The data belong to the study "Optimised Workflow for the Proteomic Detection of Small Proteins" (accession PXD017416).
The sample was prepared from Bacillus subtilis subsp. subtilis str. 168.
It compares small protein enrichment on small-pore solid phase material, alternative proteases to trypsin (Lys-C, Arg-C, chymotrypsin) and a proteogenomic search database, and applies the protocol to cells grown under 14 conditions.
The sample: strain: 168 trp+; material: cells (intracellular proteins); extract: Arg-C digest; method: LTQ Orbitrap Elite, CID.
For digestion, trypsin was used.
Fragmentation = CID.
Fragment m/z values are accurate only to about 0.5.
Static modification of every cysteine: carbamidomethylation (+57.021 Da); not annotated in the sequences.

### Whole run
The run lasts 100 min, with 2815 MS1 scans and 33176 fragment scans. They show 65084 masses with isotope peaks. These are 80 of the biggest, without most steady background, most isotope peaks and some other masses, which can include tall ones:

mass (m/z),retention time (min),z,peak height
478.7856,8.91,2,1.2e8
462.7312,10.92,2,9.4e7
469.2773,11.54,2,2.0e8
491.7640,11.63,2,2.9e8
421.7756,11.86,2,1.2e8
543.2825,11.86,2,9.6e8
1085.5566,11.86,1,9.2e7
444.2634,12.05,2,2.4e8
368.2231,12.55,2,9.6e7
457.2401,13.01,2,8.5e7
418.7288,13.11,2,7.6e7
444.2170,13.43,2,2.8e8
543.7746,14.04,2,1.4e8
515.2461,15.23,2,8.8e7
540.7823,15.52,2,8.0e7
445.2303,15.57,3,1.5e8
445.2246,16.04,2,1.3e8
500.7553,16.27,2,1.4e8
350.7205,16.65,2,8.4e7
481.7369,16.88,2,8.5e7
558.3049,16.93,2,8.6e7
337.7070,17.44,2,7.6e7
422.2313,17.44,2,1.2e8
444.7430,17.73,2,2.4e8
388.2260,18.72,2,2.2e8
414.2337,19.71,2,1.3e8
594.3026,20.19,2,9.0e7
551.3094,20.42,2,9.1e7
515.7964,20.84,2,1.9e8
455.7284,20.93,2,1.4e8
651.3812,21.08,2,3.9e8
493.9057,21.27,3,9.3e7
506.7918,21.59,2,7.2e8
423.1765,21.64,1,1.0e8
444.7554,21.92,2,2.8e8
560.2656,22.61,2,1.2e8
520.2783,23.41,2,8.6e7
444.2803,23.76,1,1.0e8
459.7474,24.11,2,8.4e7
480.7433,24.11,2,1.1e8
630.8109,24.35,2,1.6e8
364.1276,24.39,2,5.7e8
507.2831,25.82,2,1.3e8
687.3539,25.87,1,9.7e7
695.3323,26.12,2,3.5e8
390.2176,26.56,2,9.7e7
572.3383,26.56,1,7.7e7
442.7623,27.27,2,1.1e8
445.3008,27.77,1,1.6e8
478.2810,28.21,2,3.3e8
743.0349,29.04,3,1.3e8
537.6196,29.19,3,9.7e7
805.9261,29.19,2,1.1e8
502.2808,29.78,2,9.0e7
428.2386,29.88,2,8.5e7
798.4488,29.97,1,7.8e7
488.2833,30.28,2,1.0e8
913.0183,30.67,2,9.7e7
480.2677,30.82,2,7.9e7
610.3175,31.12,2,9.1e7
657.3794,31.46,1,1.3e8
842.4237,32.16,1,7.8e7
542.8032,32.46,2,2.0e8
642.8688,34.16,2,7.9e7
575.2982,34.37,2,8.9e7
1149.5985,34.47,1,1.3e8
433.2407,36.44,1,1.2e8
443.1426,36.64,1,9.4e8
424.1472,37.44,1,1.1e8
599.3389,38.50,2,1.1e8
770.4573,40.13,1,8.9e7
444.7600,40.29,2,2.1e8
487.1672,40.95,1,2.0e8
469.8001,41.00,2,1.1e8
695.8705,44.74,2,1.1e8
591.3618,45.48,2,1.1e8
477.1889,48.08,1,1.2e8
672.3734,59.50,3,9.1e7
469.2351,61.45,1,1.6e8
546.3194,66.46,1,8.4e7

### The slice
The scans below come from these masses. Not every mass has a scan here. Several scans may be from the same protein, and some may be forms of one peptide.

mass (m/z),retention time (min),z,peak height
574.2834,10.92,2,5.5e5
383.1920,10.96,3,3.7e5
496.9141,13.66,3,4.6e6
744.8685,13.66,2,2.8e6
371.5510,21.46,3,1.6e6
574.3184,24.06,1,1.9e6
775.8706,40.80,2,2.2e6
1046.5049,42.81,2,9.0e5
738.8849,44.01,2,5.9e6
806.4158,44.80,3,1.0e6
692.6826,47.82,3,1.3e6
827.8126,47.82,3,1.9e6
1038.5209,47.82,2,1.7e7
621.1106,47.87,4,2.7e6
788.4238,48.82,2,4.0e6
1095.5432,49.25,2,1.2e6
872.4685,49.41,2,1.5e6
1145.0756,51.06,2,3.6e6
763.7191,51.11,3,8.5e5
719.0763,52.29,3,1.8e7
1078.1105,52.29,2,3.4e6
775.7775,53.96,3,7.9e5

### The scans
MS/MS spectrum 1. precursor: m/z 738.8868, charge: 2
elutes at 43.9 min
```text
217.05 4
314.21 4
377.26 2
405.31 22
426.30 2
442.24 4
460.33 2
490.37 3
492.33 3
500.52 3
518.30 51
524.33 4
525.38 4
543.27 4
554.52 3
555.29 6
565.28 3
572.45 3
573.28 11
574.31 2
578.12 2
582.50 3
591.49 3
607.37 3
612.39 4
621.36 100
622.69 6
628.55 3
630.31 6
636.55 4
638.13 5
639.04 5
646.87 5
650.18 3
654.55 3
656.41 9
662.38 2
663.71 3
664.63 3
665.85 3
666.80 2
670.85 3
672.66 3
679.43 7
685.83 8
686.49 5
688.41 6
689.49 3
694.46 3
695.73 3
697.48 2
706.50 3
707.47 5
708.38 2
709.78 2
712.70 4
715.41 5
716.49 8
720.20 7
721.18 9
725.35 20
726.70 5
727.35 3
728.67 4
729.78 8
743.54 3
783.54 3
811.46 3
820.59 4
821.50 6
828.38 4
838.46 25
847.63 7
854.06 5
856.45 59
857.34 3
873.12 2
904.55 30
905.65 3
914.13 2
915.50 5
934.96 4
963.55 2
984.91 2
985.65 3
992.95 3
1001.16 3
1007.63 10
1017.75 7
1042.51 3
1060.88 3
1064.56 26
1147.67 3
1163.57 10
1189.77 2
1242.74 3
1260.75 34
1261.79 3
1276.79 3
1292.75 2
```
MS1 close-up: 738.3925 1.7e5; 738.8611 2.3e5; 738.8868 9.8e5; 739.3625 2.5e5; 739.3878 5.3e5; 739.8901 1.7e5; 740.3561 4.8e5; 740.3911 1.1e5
Rank 1: AESGDLGILPGHIPT (confident)
From: ATP synthase epsilon chain (atpC, P37812)
Marked peaks: 217.05 (y2), 442.24 (b5-H2O), 460.33 (b5), 524.33 (y5), 555.29 (b6-H2O), 573.28 (b6), 574.31 (b6 isotope), 612.39 (b7-H2O), 621.36 (y6), 630.31 (b7), 715.41 (a8), 716.49 (y7-H2O), 725.35 (b8-H2O), 838.46 (b9-H2O), 847.63 (y8), 856.45 (b9), 857.34 (b9 isotope), 904.55 (y9), 905.65 (y9 isotope), 1147.67 (b12), 1189.77 (y12), 1242.74 (b13-H2O), 1260.75 (b13), 1261.79 (b13 isotope), 1276.79 (y13)

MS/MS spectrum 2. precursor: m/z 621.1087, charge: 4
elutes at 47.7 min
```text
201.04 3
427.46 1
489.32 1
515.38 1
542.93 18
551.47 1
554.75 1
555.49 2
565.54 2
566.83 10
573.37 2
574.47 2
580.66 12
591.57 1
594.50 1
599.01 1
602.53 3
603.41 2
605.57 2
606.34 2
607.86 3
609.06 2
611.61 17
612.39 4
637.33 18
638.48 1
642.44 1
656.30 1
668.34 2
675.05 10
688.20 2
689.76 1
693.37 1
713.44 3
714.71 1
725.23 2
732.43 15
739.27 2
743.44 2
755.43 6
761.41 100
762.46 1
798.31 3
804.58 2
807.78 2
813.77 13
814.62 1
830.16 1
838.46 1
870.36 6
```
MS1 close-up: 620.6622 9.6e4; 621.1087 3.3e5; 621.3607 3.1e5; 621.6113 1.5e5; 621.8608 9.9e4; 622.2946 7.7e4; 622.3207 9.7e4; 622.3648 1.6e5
Rank 1: AESGDLGILPGHIPTVAPLKIGAVR (confident)
From: ATP synthase epsilon chain (atpC, P37812)
Marked peaks: 201.04 (b2), 542.93 (y16 3+), 580.66 (y17 3+), 611.61 (y12 2+), 637.33 (y19 3+), 675.05 (y20 3+), 725.23 (b8-H2O), 732.43 (y22 3+), 743.44 (b8), 761.41 (y23 3+), 813.77 (y16 2+), 870.36 (y17 2+)

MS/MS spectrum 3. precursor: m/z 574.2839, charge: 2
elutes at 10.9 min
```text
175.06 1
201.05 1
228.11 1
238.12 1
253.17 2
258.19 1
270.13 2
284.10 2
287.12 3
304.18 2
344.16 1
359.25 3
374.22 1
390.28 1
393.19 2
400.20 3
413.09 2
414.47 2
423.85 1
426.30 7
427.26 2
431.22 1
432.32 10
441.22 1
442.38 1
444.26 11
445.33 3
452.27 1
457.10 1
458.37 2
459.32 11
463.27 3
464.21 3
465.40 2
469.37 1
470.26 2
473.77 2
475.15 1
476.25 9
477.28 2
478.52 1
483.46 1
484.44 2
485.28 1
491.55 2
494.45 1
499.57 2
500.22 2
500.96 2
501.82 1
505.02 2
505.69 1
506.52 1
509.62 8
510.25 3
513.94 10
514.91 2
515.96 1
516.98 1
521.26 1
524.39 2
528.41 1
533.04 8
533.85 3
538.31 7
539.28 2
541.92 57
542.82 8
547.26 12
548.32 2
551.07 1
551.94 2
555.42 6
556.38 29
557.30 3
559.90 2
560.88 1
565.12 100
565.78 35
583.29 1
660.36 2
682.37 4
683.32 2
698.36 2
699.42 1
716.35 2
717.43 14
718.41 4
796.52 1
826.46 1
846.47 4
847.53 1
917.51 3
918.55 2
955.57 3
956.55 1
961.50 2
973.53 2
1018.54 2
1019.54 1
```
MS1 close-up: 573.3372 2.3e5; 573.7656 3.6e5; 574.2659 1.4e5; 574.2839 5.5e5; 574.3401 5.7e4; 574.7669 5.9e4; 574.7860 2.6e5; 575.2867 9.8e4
Rank 1: ETAEGIDKER (confident)
From: ATP synthase epsilon chain (atpC, P37812)
Marked peaks: 287.12 (y2-NH3), 304.18 (y2), 359.25 (y6 2+), 432.32 (y3), 459.32 (y8 2+), 547.26 (y4), 548.32 (y4 isotope), 565.12 (prec-H2O 2+), 660.36 (y5), 717.43 (y6), 718.41 (y6 isotope), 846.47 (y7), 847.53 (y7 isotope), 917.51 (y8), 918.55 (y8 isotope), 955.57 (b9-H2O), 956.55 (b9-H2O isotope)

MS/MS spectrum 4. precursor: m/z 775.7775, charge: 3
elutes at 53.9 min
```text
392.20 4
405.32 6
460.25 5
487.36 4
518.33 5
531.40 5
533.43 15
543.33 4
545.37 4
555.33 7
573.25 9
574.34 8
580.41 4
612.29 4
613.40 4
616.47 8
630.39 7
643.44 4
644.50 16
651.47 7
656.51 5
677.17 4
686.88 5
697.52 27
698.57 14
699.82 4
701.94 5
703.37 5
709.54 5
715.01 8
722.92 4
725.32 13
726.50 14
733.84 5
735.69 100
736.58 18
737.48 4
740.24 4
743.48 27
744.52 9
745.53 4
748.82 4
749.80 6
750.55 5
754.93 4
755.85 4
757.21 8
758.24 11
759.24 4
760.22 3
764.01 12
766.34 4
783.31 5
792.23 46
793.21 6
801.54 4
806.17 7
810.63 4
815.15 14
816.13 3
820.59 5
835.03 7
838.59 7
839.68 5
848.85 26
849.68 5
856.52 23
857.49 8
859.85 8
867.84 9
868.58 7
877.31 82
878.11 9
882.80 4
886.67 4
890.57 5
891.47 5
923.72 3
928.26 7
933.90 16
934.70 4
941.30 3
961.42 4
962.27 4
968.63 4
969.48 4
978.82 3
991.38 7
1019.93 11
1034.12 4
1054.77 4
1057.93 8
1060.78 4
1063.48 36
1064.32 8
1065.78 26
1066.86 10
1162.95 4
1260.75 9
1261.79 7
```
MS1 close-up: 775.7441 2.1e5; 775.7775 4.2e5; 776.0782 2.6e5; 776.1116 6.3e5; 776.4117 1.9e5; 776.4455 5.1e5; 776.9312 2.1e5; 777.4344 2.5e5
Compared with scan 2, the neutral mass is about 156.10 Da lighter. The peaks in common include scan 2's b8. Moved by the same mass, divided by the ion's charge: that scan's y12 2+ to 533.43 (y11 2+ here), y16 2+ to 735.69 (y15 2+ here), y17 2+ to 792.23 (y16 2+ here).
Rank 1: AESGDLGILPGHIPTVAPLKIGAV (confident)
From: ATP synthase epsilon chain (atpC, P37812)
Marked peaks: 460.25 (b5), 487.36 (y5), 533.43 (y11 2+), 555.33 (b6-H2O), 573.25 (b6), 630.39 (b7), 697.52 (y7), 698.57 (y7 isotope), 735.69 (y15 2+), 743.48 (b8), 744.52 (b8 isotope), 792.23 (y16 2+), 815.15 (b17 2+), 848.85 (y17 2+), 856.52 (b9), 857.49 (b9 isotope), 877.31 (y18 2+), 933.90 (y19 2+), 968.63 (y10), 1019.93 (y21 2+), 1063.48 (y22 2+), 1065.78 (y11), 1066.86 (y11 isotope), 1260.75 (b13), 1261.79 (b13 isotope)

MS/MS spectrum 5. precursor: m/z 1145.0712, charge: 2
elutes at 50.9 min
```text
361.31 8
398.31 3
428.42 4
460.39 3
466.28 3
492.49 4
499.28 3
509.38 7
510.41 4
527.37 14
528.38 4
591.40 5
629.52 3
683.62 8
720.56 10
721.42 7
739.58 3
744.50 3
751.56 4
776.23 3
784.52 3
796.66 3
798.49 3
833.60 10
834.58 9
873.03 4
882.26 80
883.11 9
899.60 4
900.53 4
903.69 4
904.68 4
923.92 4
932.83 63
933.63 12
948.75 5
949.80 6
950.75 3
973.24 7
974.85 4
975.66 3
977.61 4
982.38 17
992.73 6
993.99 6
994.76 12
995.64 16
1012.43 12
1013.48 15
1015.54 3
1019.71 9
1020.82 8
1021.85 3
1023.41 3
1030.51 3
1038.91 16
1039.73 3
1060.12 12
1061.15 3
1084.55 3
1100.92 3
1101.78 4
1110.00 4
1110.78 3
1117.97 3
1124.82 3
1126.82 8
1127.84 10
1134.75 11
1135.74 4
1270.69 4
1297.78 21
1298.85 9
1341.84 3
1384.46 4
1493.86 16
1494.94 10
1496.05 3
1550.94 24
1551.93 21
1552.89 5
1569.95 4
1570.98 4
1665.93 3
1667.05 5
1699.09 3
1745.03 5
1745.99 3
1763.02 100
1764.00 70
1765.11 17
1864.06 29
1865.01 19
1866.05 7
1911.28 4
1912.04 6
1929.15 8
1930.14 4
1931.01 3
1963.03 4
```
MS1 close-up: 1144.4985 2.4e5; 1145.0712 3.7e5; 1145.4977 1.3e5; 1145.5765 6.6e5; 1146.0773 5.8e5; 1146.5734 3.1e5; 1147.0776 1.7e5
Rank 1: VNIVTPDGPVYDADIEMVSVR (confident)
From: ATP synthase epsilon chain (atpC, P37812)
Marked peaks: 361.31 (y3), 460.39 (y4), 509.38 (b5-H2O), 527.37 (b5), 528.38 (b5 isotope), 591.40 (y5), 720.56 (y6), 739.58 (b7), 776.23 (y14 2+), 796.66 (b8), 833.60 (y7), 882.26 (y16 2+), 932.83 (y17 2+), 948.75 (y8), 982.38 (y18 2+), 992.73 (b10), 1019.71 (y9), 1038.91 (y19 2+), 1127.84 (a11), 1134.75 (y10), 1135.74 (y10 isotope), 1270.69 (b12), 1297.78 (y11), 1298.85 (y11 isotope), 1341.84 (b13), 1493.86 (y13), 1494.94 (y13 isotope), 1550.94 (y14), 1569.95 (b15), 1570.98 (b15 isotope), 1665.93 (y15), 1699.09 (b16), 1745.03 (y16-H2O), 1763.02 (y16), 1764.00 (y16 isotope), 1864.06 (y17), 1865.01 (y17 isotope), 1912.04 (b18-NH3), 1929.15 (b18), 1930.14 (b18 isotope), 1963.03 (y18)

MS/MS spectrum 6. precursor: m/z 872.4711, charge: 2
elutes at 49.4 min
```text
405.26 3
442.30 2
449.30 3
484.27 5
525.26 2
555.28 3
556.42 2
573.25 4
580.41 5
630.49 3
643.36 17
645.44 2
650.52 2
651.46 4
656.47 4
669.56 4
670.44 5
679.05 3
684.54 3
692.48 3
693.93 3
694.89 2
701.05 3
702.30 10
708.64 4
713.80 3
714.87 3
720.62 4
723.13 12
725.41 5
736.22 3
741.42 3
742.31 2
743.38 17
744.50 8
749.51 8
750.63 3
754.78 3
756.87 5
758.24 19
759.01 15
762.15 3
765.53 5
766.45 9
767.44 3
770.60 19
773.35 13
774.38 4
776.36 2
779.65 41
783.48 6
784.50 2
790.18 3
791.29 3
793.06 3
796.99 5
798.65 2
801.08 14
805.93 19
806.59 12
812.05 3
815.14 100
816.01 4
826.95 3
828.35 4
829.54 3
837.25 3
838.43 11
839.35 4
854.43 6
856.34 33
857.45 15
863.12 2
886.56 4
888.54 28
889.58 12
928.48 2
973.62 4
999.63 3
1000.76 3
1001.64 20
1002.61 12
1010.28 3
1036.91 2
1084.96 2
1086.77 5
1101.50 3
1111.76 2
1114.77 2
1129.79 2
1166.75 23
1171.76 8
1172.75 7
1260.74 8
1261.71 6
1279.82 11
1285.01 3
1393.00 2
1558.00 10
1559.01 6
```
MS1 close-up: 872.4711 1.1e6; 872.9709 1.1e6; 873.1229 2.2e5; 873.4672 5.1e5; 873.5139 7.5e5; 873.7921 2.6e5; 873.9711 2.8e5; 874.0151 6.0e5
Relative to scan 1, this peptide measures about 267.17 Da heavier. Shared peaks include that scan's b6, b9 and b13. Moved by the same mass: that scan's y2 to 484.27 (y5 here), y6 to 888.54 (y9 here), y8 to 1114.77 (y11 here), y9 to 1171.76 (y12 here).
Rank 1: AESGDLGILPGHIPTVAP (confident)
From: ATP synthase epsilon chain (atpC, P37812)
Marked peaks: 484.27 (y5), 555.28 (b6-H2O), 573.25 (b6), 643.36 (y13 2+), 725.41 (b8-H2O), 743.38 (b8), 744.50 (b8 isotope), 770.60 (b16-H2O 2+), 779.65 (b16 2+), 815.14 (b17 2+), 838.43 (b9-H2O), 839.35 (b9-H2O isotope), 856.34 (b9), 857.45 (b9 isotope), 888.54 (y9), 889.58 (y9 isotope), 1001.64 (y10), 1002.61 (y10 isotope), 1114.77 (y11), 1171.76 (y12), 1172.75 (y12 isotope), 1260.74 (b13), 1261.71 (b13 isotope), 1558.00 (b16), 1559.01 (b16 isotope)

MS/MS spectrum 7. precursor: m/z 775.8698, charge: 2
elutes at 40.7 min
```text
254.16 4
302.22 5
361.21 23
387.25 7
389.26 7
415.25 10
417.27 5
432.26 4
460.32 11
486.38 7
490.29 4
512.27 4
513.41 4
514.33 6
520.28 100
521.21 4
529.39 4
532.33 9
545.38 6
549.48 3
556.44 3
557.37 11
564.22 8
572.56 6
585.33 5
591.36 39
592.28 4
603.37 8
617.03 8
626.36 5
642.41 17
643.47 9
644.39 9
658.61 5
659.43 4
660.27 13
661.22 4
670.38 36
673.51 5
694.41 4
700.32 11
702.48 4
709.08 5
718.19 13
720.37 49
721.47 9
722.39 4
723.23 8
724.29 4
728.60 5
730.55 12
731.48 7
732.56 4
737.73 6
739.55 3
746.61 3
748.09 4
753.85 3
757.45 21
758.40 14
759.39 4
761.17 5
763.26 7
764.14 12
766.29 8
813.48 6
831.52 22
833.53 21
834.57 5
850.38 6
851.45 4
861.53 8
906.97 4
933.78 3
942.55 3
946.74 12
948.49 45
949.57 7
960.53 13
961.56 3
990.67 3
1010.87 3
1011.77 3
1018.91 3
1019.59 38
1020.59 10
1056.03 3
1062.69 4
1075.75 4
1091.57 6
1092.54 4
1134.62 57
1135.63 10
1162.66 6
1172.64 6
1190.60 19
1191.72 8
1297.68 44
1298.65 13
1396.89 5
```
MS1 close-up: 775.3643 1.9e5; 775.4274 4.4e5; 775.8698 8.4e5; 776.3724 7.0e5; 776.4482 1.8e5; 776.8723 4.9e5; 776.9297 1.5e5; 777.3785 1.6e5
Compared with scan 5, this peptide measures about 738.40 Da lighter. Recurring here: that scan's y4, y5, y6, y7, y8, y9, y10 and y11. Shifted by that mass: scan 5's b10 to 254.16 (b3 here), b12 to 532.33 (b5 here), b13 to 603.37 (b6 here), b15 to 831.52 (b8 here), b16 to 960.53 (b9 here).
Rank 1: GPVYDADIEMVSVR (probable)
From: ATP synthase epsilon chain (atpC, P37812)
Marked peaks: 254.16 (b3), 361.21 (y3), 389.26 (a4), 417.27 (b4), 460.32 (y4), 514.33 (b5-H2O), 532.33 (b5), 585.33 (b6-H2O), 591.36 (y5), 592.28 (y5 isotope), 603.37 (b6), 700.32 (b7-H2O), 702.48 (y6-H2O), 720.37 (y6), 721.47 (y6 isotope), 813.48 (b8-H2O), 831.52 (b8), 833.53 (y7), 834.57 (y7 isotope), 942.55 (b9-H2O), 948.49 (y8), 949.57 (y8 isotope), 960.53 (b9), 961.56 (b9 isotope), 1019.59 (y9), 1020.59 (y9 isotope), 1091.57 (b10), 1092.54 (b10 isotope), 1134.62 (y10), 1135.63 (y10 isotope), 1172.64 (b11-H2O), 1190.60 (b11), 1191.72 (b11 isotope), 1297.68 (y11), 1298.65 (y11 isotope)

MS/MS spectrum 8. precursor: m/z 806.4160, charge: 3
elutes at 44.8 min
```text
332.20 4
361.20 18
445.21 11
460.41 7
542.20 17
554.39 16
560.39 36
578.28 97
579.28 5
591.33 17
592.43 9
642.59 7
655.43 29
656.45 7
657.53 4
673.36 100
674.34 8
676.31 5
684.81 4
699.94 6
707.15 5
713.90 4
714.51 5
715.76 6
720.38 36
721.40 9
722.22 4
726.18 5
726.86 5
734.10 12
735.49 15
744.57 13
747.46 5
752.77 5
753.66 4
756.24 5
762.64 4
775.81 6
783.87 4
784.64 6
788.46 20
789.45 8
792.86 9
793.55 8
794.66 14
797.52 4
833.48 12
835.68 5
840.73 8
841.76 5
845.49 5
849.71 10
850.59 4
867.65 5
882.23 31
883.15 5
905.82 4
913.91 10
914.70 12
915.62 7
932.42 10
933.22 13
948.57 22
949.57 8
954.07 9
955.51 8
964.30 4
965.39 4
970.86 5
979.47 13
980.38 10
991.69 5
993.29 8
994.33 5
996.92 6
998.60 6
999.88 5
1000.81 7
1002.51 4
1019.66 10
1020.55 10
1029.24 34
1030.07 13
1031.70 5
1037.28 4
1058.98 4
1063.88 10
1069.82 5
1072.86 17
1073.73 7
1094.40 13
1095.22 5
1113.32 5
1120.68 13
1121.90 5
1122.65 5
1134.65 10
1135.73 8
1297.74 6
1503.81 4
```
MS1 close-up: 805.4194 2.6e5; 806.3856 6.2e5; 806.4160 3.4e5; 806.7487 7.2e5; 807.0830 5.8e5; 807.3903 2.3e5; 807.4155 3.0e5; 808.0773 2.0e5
Compared with scan 5, the neutral mass is about 128.10 Da heavier. Recurring here: that scan's y7, y8, y9, y10, y11, y14 2+, y16 2+ and y17 2+. Moved by the same mass: that scan's b5 to 655.43 (b6 here), b7 to 867.65 (b8 here), b10 to 1120.68 (b11 here).
Rank 1: KVNIVTPDGPVYDADIEMVSVR (confident)
From: ATP synthase epsilon chain (atpC, P37812)
Marked peaks: 361.20 (y3), 460.41 (y4), 554.39 (b5), 591.33 (y5), 655.43 (b6), 656.45 (b6 isotope), 699.94 (b13 2+), 720.38 (y6), 721.40 (y6 isotope), 735.49 (b14 2+ or b7-NH3), 747.46 (y13 2+), 775.81 (y14 2+), 792.86 (b15 2+), 833.48 (y7), 849.71 (b16 2+), 867.65 (b8), 882.23 (y16 2+), 913.91 (b17 2+), 932.42 (y17 2+), 948.57 (y8), 949.57 (y8 isotope), 979.47 (b18 2+), 1002.51 (y9-NH3), 1019.66 (y9), 1029.24 (b19 2+), 1072.86 (b20 2+), 1120.68 (b11), 1134.65 (y10), 1135.73 (y10 isotope), 1297.74 (y11)

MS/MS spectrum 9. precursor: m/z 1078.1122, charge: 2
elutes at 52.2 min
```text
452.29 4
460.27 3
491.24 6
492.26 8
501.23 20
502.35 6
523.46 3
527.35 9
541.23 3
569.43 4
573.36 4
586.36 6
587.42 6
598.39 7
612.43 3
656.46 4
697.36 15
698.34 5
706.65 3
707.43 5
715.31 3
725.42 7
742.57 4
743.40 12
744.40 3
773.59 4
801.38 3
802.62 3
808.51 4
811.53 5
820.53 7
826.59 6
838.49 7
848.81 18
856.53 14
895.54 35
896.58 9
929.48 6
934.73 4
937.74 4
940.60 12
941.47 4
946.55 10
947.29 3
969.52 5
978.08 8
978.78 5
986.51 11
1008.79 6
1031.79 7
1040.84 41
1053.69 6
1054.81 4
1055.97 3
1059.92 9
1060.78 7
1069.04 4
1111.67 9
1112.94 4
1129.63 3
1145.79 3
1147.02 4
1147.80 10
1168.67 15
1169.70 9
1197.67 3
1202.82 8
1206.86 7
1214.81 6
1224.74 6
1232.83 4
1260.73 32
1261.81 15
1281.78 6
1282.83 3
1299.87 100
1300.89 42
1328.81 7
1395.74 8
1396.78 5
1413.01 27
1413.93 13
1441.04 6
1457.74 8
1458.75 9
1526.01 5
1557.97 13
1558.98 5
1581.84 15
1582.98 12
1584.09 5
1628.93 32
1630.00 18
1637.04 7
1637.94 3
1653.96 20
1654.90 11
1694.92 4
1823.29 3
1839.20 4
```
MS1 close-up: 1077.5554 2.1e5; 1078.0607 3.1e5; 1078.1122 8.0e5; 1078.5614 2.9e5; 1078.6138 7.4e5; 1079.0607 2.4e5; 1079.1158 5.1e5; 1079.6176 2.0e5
Compared with scan 4, the neutral mass is about 170.10 Da lighter. Recurring here: scan 4's b5, b6, b8, b9 and b13. Shifted by that mass, divided by the ion's charge: that scan's y7 to 527.35 (y5 here), y11 to 895.54 (y9 here), y19 2+ to 848.81 (y17 2+ here), y21 2+ to 934.73 (y19 2+ here), y22 2+ to 978.08 (y20 2+ here).
Rank 1: AESGDLGILPGHIPTVAPLKIG (confident)
From: ATP synthase epsilon chain (atpC, P37812)
Marked peaks: 460.27 (b5), 527.35 (y5), 573.36 (b6), 598.39 (y6), 612.43 (b7-H2O), 697.36 (y7), 698.34 (y7 isotope), 725.42 (b8-H2O), 743.40 (b8), 744.40 (b8 isotope), 838.49 (b9-H2O), 848.81 (y17 2+), 856.53 (b9), 895.54 (y9), 896.58 (y9 isotope), 934.73 (y19 2+), 978.08 (y20 2+), 1008.79 (y10), 1040.84 (b21 2+), 1129.63 (b12-H2O), 1145.79 (y11), 1147.80 (b12), 1202.82 (y12), 1260.73 (b13), 1261.81 (b13 isotope), 1281.78 (y13-H2O), 1299.87 (y13), 1300.89 (y13 isotope), 1413.01 (y14), 1413.93 (y14 isotope), 1458.75 (b15), 1526.01 (y15), 1557.97 (b16), 1558.98 (b16 isotope), 1628.93 (b17), 1630.00 (b17 isotope), 1839.20 (b19)

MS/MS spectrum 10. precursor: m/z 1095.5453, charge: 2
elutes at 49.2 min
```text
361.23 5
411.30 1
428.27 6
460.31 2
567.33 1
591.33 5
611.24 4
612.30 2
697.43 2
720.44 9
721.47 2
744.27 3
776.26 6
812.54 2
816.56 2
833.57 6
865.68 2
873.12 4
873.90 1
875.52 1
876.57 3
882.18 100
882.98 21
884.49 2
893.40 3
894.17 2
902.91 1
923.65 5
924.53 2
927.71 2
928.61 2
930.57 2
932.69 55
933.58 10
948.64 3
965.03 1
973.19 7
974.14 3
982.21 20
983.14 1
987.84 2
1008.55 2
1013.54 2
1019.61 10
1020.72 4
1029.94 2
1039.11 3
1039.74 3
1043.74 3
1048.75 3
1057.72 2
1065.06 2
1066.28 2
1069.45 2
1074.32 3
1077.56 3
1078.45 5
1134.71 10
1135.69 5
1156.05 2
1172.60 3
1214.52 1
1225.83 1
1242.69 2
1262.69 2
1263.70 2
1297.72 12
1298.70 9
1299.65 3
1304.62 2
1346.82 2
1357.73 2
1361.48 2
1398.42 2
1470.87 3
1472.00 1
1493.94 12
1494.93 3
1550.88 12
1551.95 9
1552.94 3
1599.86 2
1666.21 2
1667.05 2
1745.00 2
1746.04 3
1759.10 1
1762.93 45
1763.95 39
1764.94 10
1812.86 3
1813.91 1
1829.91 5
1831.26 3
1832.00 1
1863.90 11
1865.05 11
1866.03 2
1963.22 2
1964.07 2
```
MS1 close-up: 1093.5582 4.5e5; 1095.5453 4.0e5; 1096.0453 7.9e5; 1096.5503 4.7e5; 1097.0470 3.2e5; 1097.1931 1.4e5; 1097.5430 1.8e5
Relative to scan 5, the neutral mass is about 99.05 Da lighter. Recurring here: scan 5's y11, y13, y14, y16, y16 2+, y17, y17 2+ and y18 2+. Shifted by that mass: scan 5's b5 to 428.27 (b4 here), b13 to 1242.69 (b12 here), b15 to 1470.87 (b14 here), b16 to 1599.86 (b15 here), b18 to 1829.91 (b17 here).
Rank 1: NIVTPDGPVYDADIEMVSVR (confident)
From: ATP synthase epsilon chain (atpC, P37812)
Marked peaks: 361.23 (y3), 428.27 (b4), 591.33 (y5), 720.44 (y6), 721.47 (y6 isotope), 833.57 (y7), 873.12 (y16-H2O 2+), 876.57 (b9-NH3), 882.18 (y16 2+), 923.65 (y17-H2O 2+), 932.69 (y17 2+), 948.64 (y8), 973.19 (y18-H2O 2+), 982.21 (y18 2+), 1019.61 (y9), 1020.72 (y9 isotope), 1039.74 (b10-NH3), 1134.71 (y10), 1135.69 (y10 isotope), 1242.69 (b12), 1297.72 (y11), 1298.70 (y11 isotope), 1357.73 (b13), 1470.87 (b14), 1472.00 (b14 isotope), 1493.94 (y13), 1494.93 (y13 isotope), 1550.88 (y14), 1551.95 (y14 isotope), 1599.86 (b15), 1745.00 (y16-H2O), 1762.93 (y16), 1763.95 (y16 isotope), 1812.86 (b17-NH3), 1813.91 (b17-NH3 isotope), 1829.91 (b17), 1863.90 (y17), 1865.05 (y17 isotope)

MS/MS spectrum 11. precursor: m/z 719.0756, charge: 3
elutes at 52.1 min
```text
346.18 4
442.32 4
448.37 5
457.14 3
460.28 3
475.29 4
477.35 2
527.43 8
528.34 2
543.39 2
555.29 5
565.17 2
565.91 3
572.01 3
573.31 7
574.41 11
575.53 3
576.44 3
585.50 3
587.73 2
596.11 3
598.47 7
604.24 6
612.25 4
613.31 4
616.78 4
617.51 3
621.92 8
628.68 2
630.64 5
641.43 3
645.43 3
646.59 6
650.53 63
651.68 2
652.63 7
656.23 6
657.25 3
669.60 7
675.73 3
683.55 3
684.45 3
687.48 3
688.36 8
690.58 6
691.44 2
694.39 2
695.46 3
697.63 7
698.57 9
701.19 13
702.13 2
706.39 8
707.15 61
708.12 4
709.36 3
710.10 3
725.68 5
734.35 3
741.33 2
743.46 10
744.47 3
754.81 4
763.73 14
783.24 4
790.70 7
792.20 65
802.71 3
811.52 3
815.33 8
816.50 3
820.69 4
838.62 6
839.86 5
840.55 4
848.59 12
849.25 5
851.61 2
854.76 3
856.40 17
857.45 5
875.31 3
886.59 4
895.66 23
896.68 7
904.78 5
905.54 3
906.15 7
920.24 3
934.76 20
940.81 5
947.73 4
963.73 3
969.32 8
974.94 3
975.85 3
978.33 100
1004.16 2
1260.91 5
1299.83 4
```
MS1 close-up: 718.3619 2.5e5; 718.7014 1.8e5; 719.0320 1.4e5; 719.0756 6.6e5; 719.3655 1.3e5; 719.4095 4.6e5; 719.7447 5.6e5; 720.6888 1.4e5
Same neutral mass as scan 9, at another charge and at about the same time. The peaks in common include scan 9's y5, y6, y7, y9, y13, y17 2+, y19 2+ and y20 2+.
Rank 1: AESGDLGILPGHIPTVAPLKIG (confident)
From: ATP synthase epsilon chain (atpC, P37812)
Marked peaks: 460.28 (b5), 527.43 (y5), 528.34 (y5 isotope), 555.29 (b6-H2O), 573.31 (b6), 574.41 (b12 2+), 598.47 (y6), 650.53 (y13 2+), 697.63 (y7), 707.15 (y14 2+), 743.46 (b8), 744.47 (b8 isotope), 763.73 (y15 2+), 792.20 (y16 2+), 848.59 (y17 2+), 856.40 (b9), 857.45 (b9 isotope), 895.66 (y9), 896.68 (y9 isotope), 906.15 (y18 2+), 934.76 (y19 2+), 978.33 (y20 2+), 1299.83 (y13)

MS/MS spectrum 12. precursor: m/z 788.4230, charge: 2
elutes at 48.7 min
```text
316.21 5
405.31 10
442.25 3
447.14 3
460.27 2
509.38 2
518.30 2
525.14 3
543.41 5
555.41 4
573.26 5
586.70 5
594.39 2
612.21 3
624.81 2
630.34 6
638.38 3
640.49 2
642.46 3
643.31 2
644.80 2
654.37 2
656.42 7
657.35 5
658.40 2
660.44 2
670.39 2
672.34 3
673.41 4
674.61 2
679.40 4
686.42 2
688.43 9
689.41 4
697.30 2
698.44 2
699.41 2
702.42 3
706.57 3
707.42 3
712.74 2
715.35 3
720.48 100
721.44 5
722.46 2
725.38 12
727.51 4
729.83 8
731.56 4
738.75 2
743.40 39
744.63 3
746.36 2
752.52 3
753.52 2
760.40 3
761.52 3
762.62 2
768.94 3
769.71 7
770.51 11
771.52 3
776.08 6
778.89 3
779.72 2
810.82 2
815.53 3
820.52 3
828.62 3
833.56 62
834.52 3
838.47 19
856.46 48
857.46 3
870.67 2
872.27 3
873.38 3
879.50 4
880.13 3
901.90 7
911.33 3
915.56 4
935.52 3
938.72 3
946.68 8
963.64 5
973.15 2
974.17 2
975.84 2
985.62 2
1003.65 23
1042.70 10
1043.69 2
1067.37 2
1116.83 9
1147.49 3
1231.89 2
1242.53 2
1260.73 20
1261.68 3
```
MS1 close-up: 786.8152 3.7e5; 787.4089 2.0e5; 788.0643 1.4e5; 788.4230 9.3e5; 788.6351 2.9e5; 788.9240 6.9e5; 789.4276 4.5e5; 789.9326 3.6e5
Relative to scan 1, the neutral mass is about 99.07 Da heavier. Recurring here: that scan's b5, b6, b7, b9 and b13. Shifted by that mass: that scan's y2 to 316.21 (y3 here), y6 to 720.48 (y7 here), y8 to 946.68 (y9 here), y9 to 1003.65 (y10 here).
Rank 1: AESGDLGILPGHIPTV (confident)
From: ATP synthase epsilon chain (atpC, P37812)
Marked peaks: 316.21 (y3), 442.25 (b5-H2O), 460.27 (b5), 573.26 (b6), 630.34 (b7), 688.43 (y14 2+), 702.42 (y7-H2O), 720.48 (y7), 721.44 (y7 isotope), 725.38 (b8-H2O), 729.83 (b15 2+), 743.40 (b8), 815.53 (y8-H2O), 833.56 (y8), 834.52 (y8 isotope), 838.47 (b9-H2O), 856.46 (b9), 857.46 (b9 isotope), 935.52 (b10-H2O), 946.68 (y9), 985.62 (y10-H2O), 1003.65 (y10), 1116.83 (y11), 1260.73 (b13), 1261.68 (b13 isotope)

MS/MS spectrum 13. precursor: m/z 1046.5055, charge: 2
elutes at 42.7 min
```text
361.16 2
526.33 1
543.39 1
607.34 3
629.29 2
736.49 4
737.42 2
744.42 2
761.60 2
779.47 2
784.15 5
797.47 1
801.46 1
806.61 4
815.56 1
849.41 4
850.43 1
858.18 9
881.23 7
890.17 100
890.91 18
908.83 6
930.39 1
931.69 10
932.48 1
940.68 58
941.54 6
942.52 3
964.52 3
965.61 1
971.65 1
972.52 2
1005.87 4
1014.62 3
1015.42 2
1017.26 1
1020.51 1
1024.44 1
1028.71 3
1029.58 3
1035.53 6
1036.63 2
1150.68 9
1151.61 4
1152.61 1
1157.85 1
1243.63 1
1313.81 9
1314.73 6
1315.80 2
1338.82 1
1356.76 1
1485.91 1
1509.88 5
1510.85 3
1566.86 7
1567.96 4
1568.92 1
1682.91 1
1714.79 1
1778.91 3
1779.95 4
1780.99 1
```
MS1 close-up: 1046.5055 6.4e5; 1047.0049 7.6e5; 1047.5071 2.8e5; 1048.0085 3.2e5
Rank 1: IVTPDGPVYDADIEM[Oxidation]VSVR (confident)
From: ATP synthase epsilon chain (atpC, P37812)
Marked peaks: 607.34 (y5), 736.49 (y6), 737.42 (y6 isotope), 779.47 (b8), 784.15 (y14 2+), 849.41 (y7), 850.43 (y7 isotope), 881.23 (y16-H2O 2+), 890.17 (y16 2+), 931.69 (y17-H2O 2+), 940.68 (y17 2+), 964.52 (y8), 965.61 (y8 isotope), 1035.53 (y9), 1036.63 (y9 isotope), 1150.68 (y10), 1151.61 (y10 isotope), 1313.81 (y11), 1314.73 (y11 isotope), 1509.88 (y13), 1510.85 (y13 isotope), 1566.86 (y14), 1567.96 (y14 isotope), 1778.91 (y16), 1779.95 (y16 isotope)

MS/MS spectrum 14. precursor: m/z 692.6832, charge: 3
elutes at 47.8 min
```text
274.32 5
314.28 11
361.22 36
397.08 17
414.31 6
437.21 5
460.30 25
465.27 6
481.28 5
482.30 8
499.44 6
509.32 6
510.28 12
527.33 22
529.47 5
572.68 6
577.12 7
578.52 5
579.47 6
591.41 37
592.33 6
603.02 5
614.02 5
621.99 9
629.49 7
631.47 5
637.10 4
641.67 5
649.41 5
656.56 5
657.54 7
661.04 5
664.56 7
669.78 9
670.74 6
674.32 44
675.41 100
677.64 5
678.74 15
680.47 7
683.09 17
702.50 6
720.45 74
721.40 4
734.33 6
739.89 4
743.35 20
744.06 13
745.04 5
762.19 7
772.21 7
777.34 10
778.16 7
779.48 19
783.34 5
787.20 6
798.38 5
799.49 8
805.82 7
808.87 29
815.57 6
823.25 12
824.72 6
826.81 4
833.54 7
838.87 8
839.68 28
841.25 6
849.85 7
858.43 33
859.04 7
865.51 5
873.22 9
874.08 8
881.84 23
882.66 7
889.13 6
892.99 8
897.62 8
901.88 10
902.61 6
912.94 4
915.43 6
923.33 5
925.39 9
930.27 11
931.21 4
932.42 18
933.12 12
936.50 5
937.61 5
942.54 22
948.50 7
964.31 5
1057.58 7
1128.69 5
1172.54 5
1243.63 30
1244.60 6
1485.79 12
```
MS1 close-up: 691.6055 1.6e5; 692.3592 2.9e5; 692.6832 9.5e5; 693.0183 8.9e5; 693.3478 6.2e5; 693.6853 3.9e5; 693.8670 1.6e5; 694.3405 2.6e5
Against scan 13, this peptide measures about 15.97 Da lighter. Recurring here: scan 13's b8. Moved by the same mass, divided by the ion's charge: scan 13's y5 to 591.41, y6 to 720.45, y8 to 948.50, y16 2+ to 881.84, y17 2+ to 932.42.
Rank 1: IVTPDGPVYDADIEMVSVR (confident)
From: ATP synthase epsilon chain (atpC, P37812)
Marked peaks: 274.32 (y2), 314.28 (b3), 361.22 (y3), 460.30 (y4), 510.28 (y9 2+), 591.41 (y5), 592.33 (y5 isotope), 649.41 (y11 2+), 669.78 (b13-H2O 2+), 678.74 (b13 2+), 680.47 (b7), 720.45 (y6), 721.40 (y6 isotope), 743.35 (b14 2+), 779.48 (b8), 808.87 (b15 2+), 815.57 (y7-H2O), 858.43 (b16 2+), 881.84 (y16 2+), 892.99 (b17-H2O 2+), 901.88 (b17 2+), 932.42 (y17 2+), 942.54 (b9), 948.50 (y8), 1057.58 (b10), 1128.69 (b11), 1243.63 (b12), 1244.60 (b12 isotope), 1485.79 (b14)

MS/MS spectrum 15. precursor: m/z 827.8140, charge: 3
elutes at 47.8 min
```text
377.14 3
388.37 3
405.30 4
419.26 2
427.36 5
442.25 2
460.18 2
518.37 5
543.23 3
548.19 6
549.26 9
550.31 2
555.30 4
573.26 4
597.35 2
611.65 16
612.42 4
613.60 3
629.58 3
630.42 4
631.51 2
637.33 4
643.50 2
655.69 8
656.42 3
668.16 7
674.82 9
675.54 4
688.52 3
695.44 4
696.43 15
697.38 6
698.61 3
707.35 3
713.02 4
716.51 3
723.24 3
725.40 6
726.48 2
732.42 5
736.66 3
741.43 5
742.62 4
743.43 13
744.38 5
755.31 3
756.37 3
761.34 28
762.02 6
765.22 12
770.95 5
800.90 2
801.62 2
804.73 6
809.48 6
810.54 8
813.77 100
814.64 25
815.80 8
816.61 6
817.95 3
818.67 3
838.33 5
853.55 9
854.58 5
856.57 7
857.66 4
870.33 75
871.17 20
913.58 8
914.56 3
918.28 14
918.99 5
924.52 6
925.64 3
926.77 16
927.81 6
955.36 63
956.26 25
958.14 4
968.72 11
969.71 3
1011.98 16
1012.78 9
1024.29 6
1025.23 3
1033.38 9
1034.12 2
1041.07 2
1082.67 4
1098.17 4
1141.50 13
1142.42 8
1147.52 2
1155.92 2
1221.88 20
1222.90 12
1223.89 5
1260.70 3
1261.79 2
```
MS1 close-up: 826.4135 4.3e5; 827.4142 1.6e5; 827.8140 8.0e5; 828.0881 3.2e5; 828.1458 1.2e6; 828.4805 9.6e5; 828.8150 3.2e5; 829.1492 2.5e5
Same neutral mass as scan 2, at another charge and at about the same time. Shared peaks include scan 2's b8, y12 2+, y16 2+, y17 2+, y20 3+ and y23 3+.
Rank 1: AESGDLGILPGHIPTVAPLKIGAVR (confident)
From: ATP synthase epsilon chain (atpC, P37812)
Marked peaks: 460.18 (b5), 573.26 (b6), 611.65 (y12 2+), 630.42 (b7), 643.50 (y6), 674.82 (y20 3+), 743.43 (b8), 744.38 (b8 isotope), 761.34 (y23 3+), 765.22 (y15 2+), 813.77 (y16 2+), 853.55 (y8), 854.58 (y8 isotope), 856.57 (b9), 857.66 (b9 isotope), 870.33 (y17 2+), 926.77 (y18 2+), 955.36 (y19 2+), 1011.98 (y20 2+), 1141.50 (y23 2+), 1221.88 (y12), 1222.90 (y12 isotope), 1260.70 (b13), 1261.79 (b13 isotope)

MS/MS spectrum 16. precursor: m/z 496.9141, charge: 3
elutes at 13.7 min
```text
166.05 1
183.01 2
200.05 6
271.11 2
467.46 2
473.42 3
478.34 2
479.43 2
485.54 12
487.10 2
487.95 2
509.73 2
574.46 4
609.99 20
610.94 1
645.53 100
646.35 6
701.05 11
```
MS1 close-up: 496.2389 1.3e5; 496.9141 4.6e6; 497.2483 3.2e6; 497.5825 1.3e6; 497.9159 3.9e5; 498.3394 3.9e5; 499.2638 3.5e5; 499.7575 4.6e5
Rank 1: AQAAETAEGIDKER (probable)
From: ATP synthase epsilon chain (atpC, P37812)
Marked peaks: 183.01 (b2-NH3), 200.05 (b2), 271.11 (b3), 473.42 (y13 3+), 574.46 (y10 2+), 609.99 (y11 2+), 645.53 (y12 2+)

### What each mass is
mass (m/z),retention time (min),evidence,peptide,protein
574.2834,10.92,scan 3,ETAEGIDKER,atpC
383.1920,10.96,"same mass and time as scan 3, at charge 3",ETAEGIDKER,atpC
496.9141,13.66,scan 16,AQAAETAEGIDKER,atpC
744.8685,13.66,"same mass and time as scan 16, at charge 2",AQAAETAEGIDKER,atpC
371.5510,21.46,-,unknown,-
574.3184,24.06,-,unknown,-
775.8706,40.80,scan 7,GPVYDADIEMVSVR,atpC
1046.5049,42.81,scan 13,IVTPDGPVYDADIEM[Oxidation]VSVR,atpC
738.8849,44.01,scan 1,AESGDLGILPGHIPT,atpC
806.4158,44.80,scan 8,KVNIVTPDGPVYDADIEMVSVR,atpC
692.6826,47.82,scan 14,IVTPDGPVYDADIEMVSVR,atpC
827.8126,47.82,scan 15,AESGDLGILPGHIPTVAPLKIGAVR,atpC
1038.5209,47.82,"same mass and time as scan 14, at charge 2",IVTPDGPVYDADIEMVSVR,atpC
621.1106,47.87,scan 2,AESGDLGILPGHIPTVAPLKIGAVR,atpC
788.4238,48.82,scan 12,AESGDLGILPGHIPTV,atpC
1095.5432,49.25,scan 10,NIVTPDGPVYDADIEMVSVR,atpC
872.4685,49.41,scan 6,AESGDLGILPGHIPTVAP,atpC
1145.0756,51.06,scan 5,VNIVTPDGPVYDADIEMVSVR,atpC
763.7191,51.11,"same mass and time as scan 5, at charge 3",VNIVTPDGPVYDADIEMVSVR,atpC
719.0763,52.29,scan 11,AESGDLGILPGHIPTVAPLKIG,atpC
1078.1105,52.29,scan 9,AESGDLGILPGHIPTVAPLKIG,atpC
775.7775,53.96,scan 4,AESGDLGILPGHIPTVAPLKIGAV,atpC

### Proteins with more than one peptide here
- Scans 1, 2, 3, 4, 5, 6, 7, 8, 9, 10, 11, 12, 13, 14, 15 and 16: 13 peptides of ATP synthase epsilon chain (atpC, P37812). These scans cover residues 5-51 and 79-92 of its 132 residues.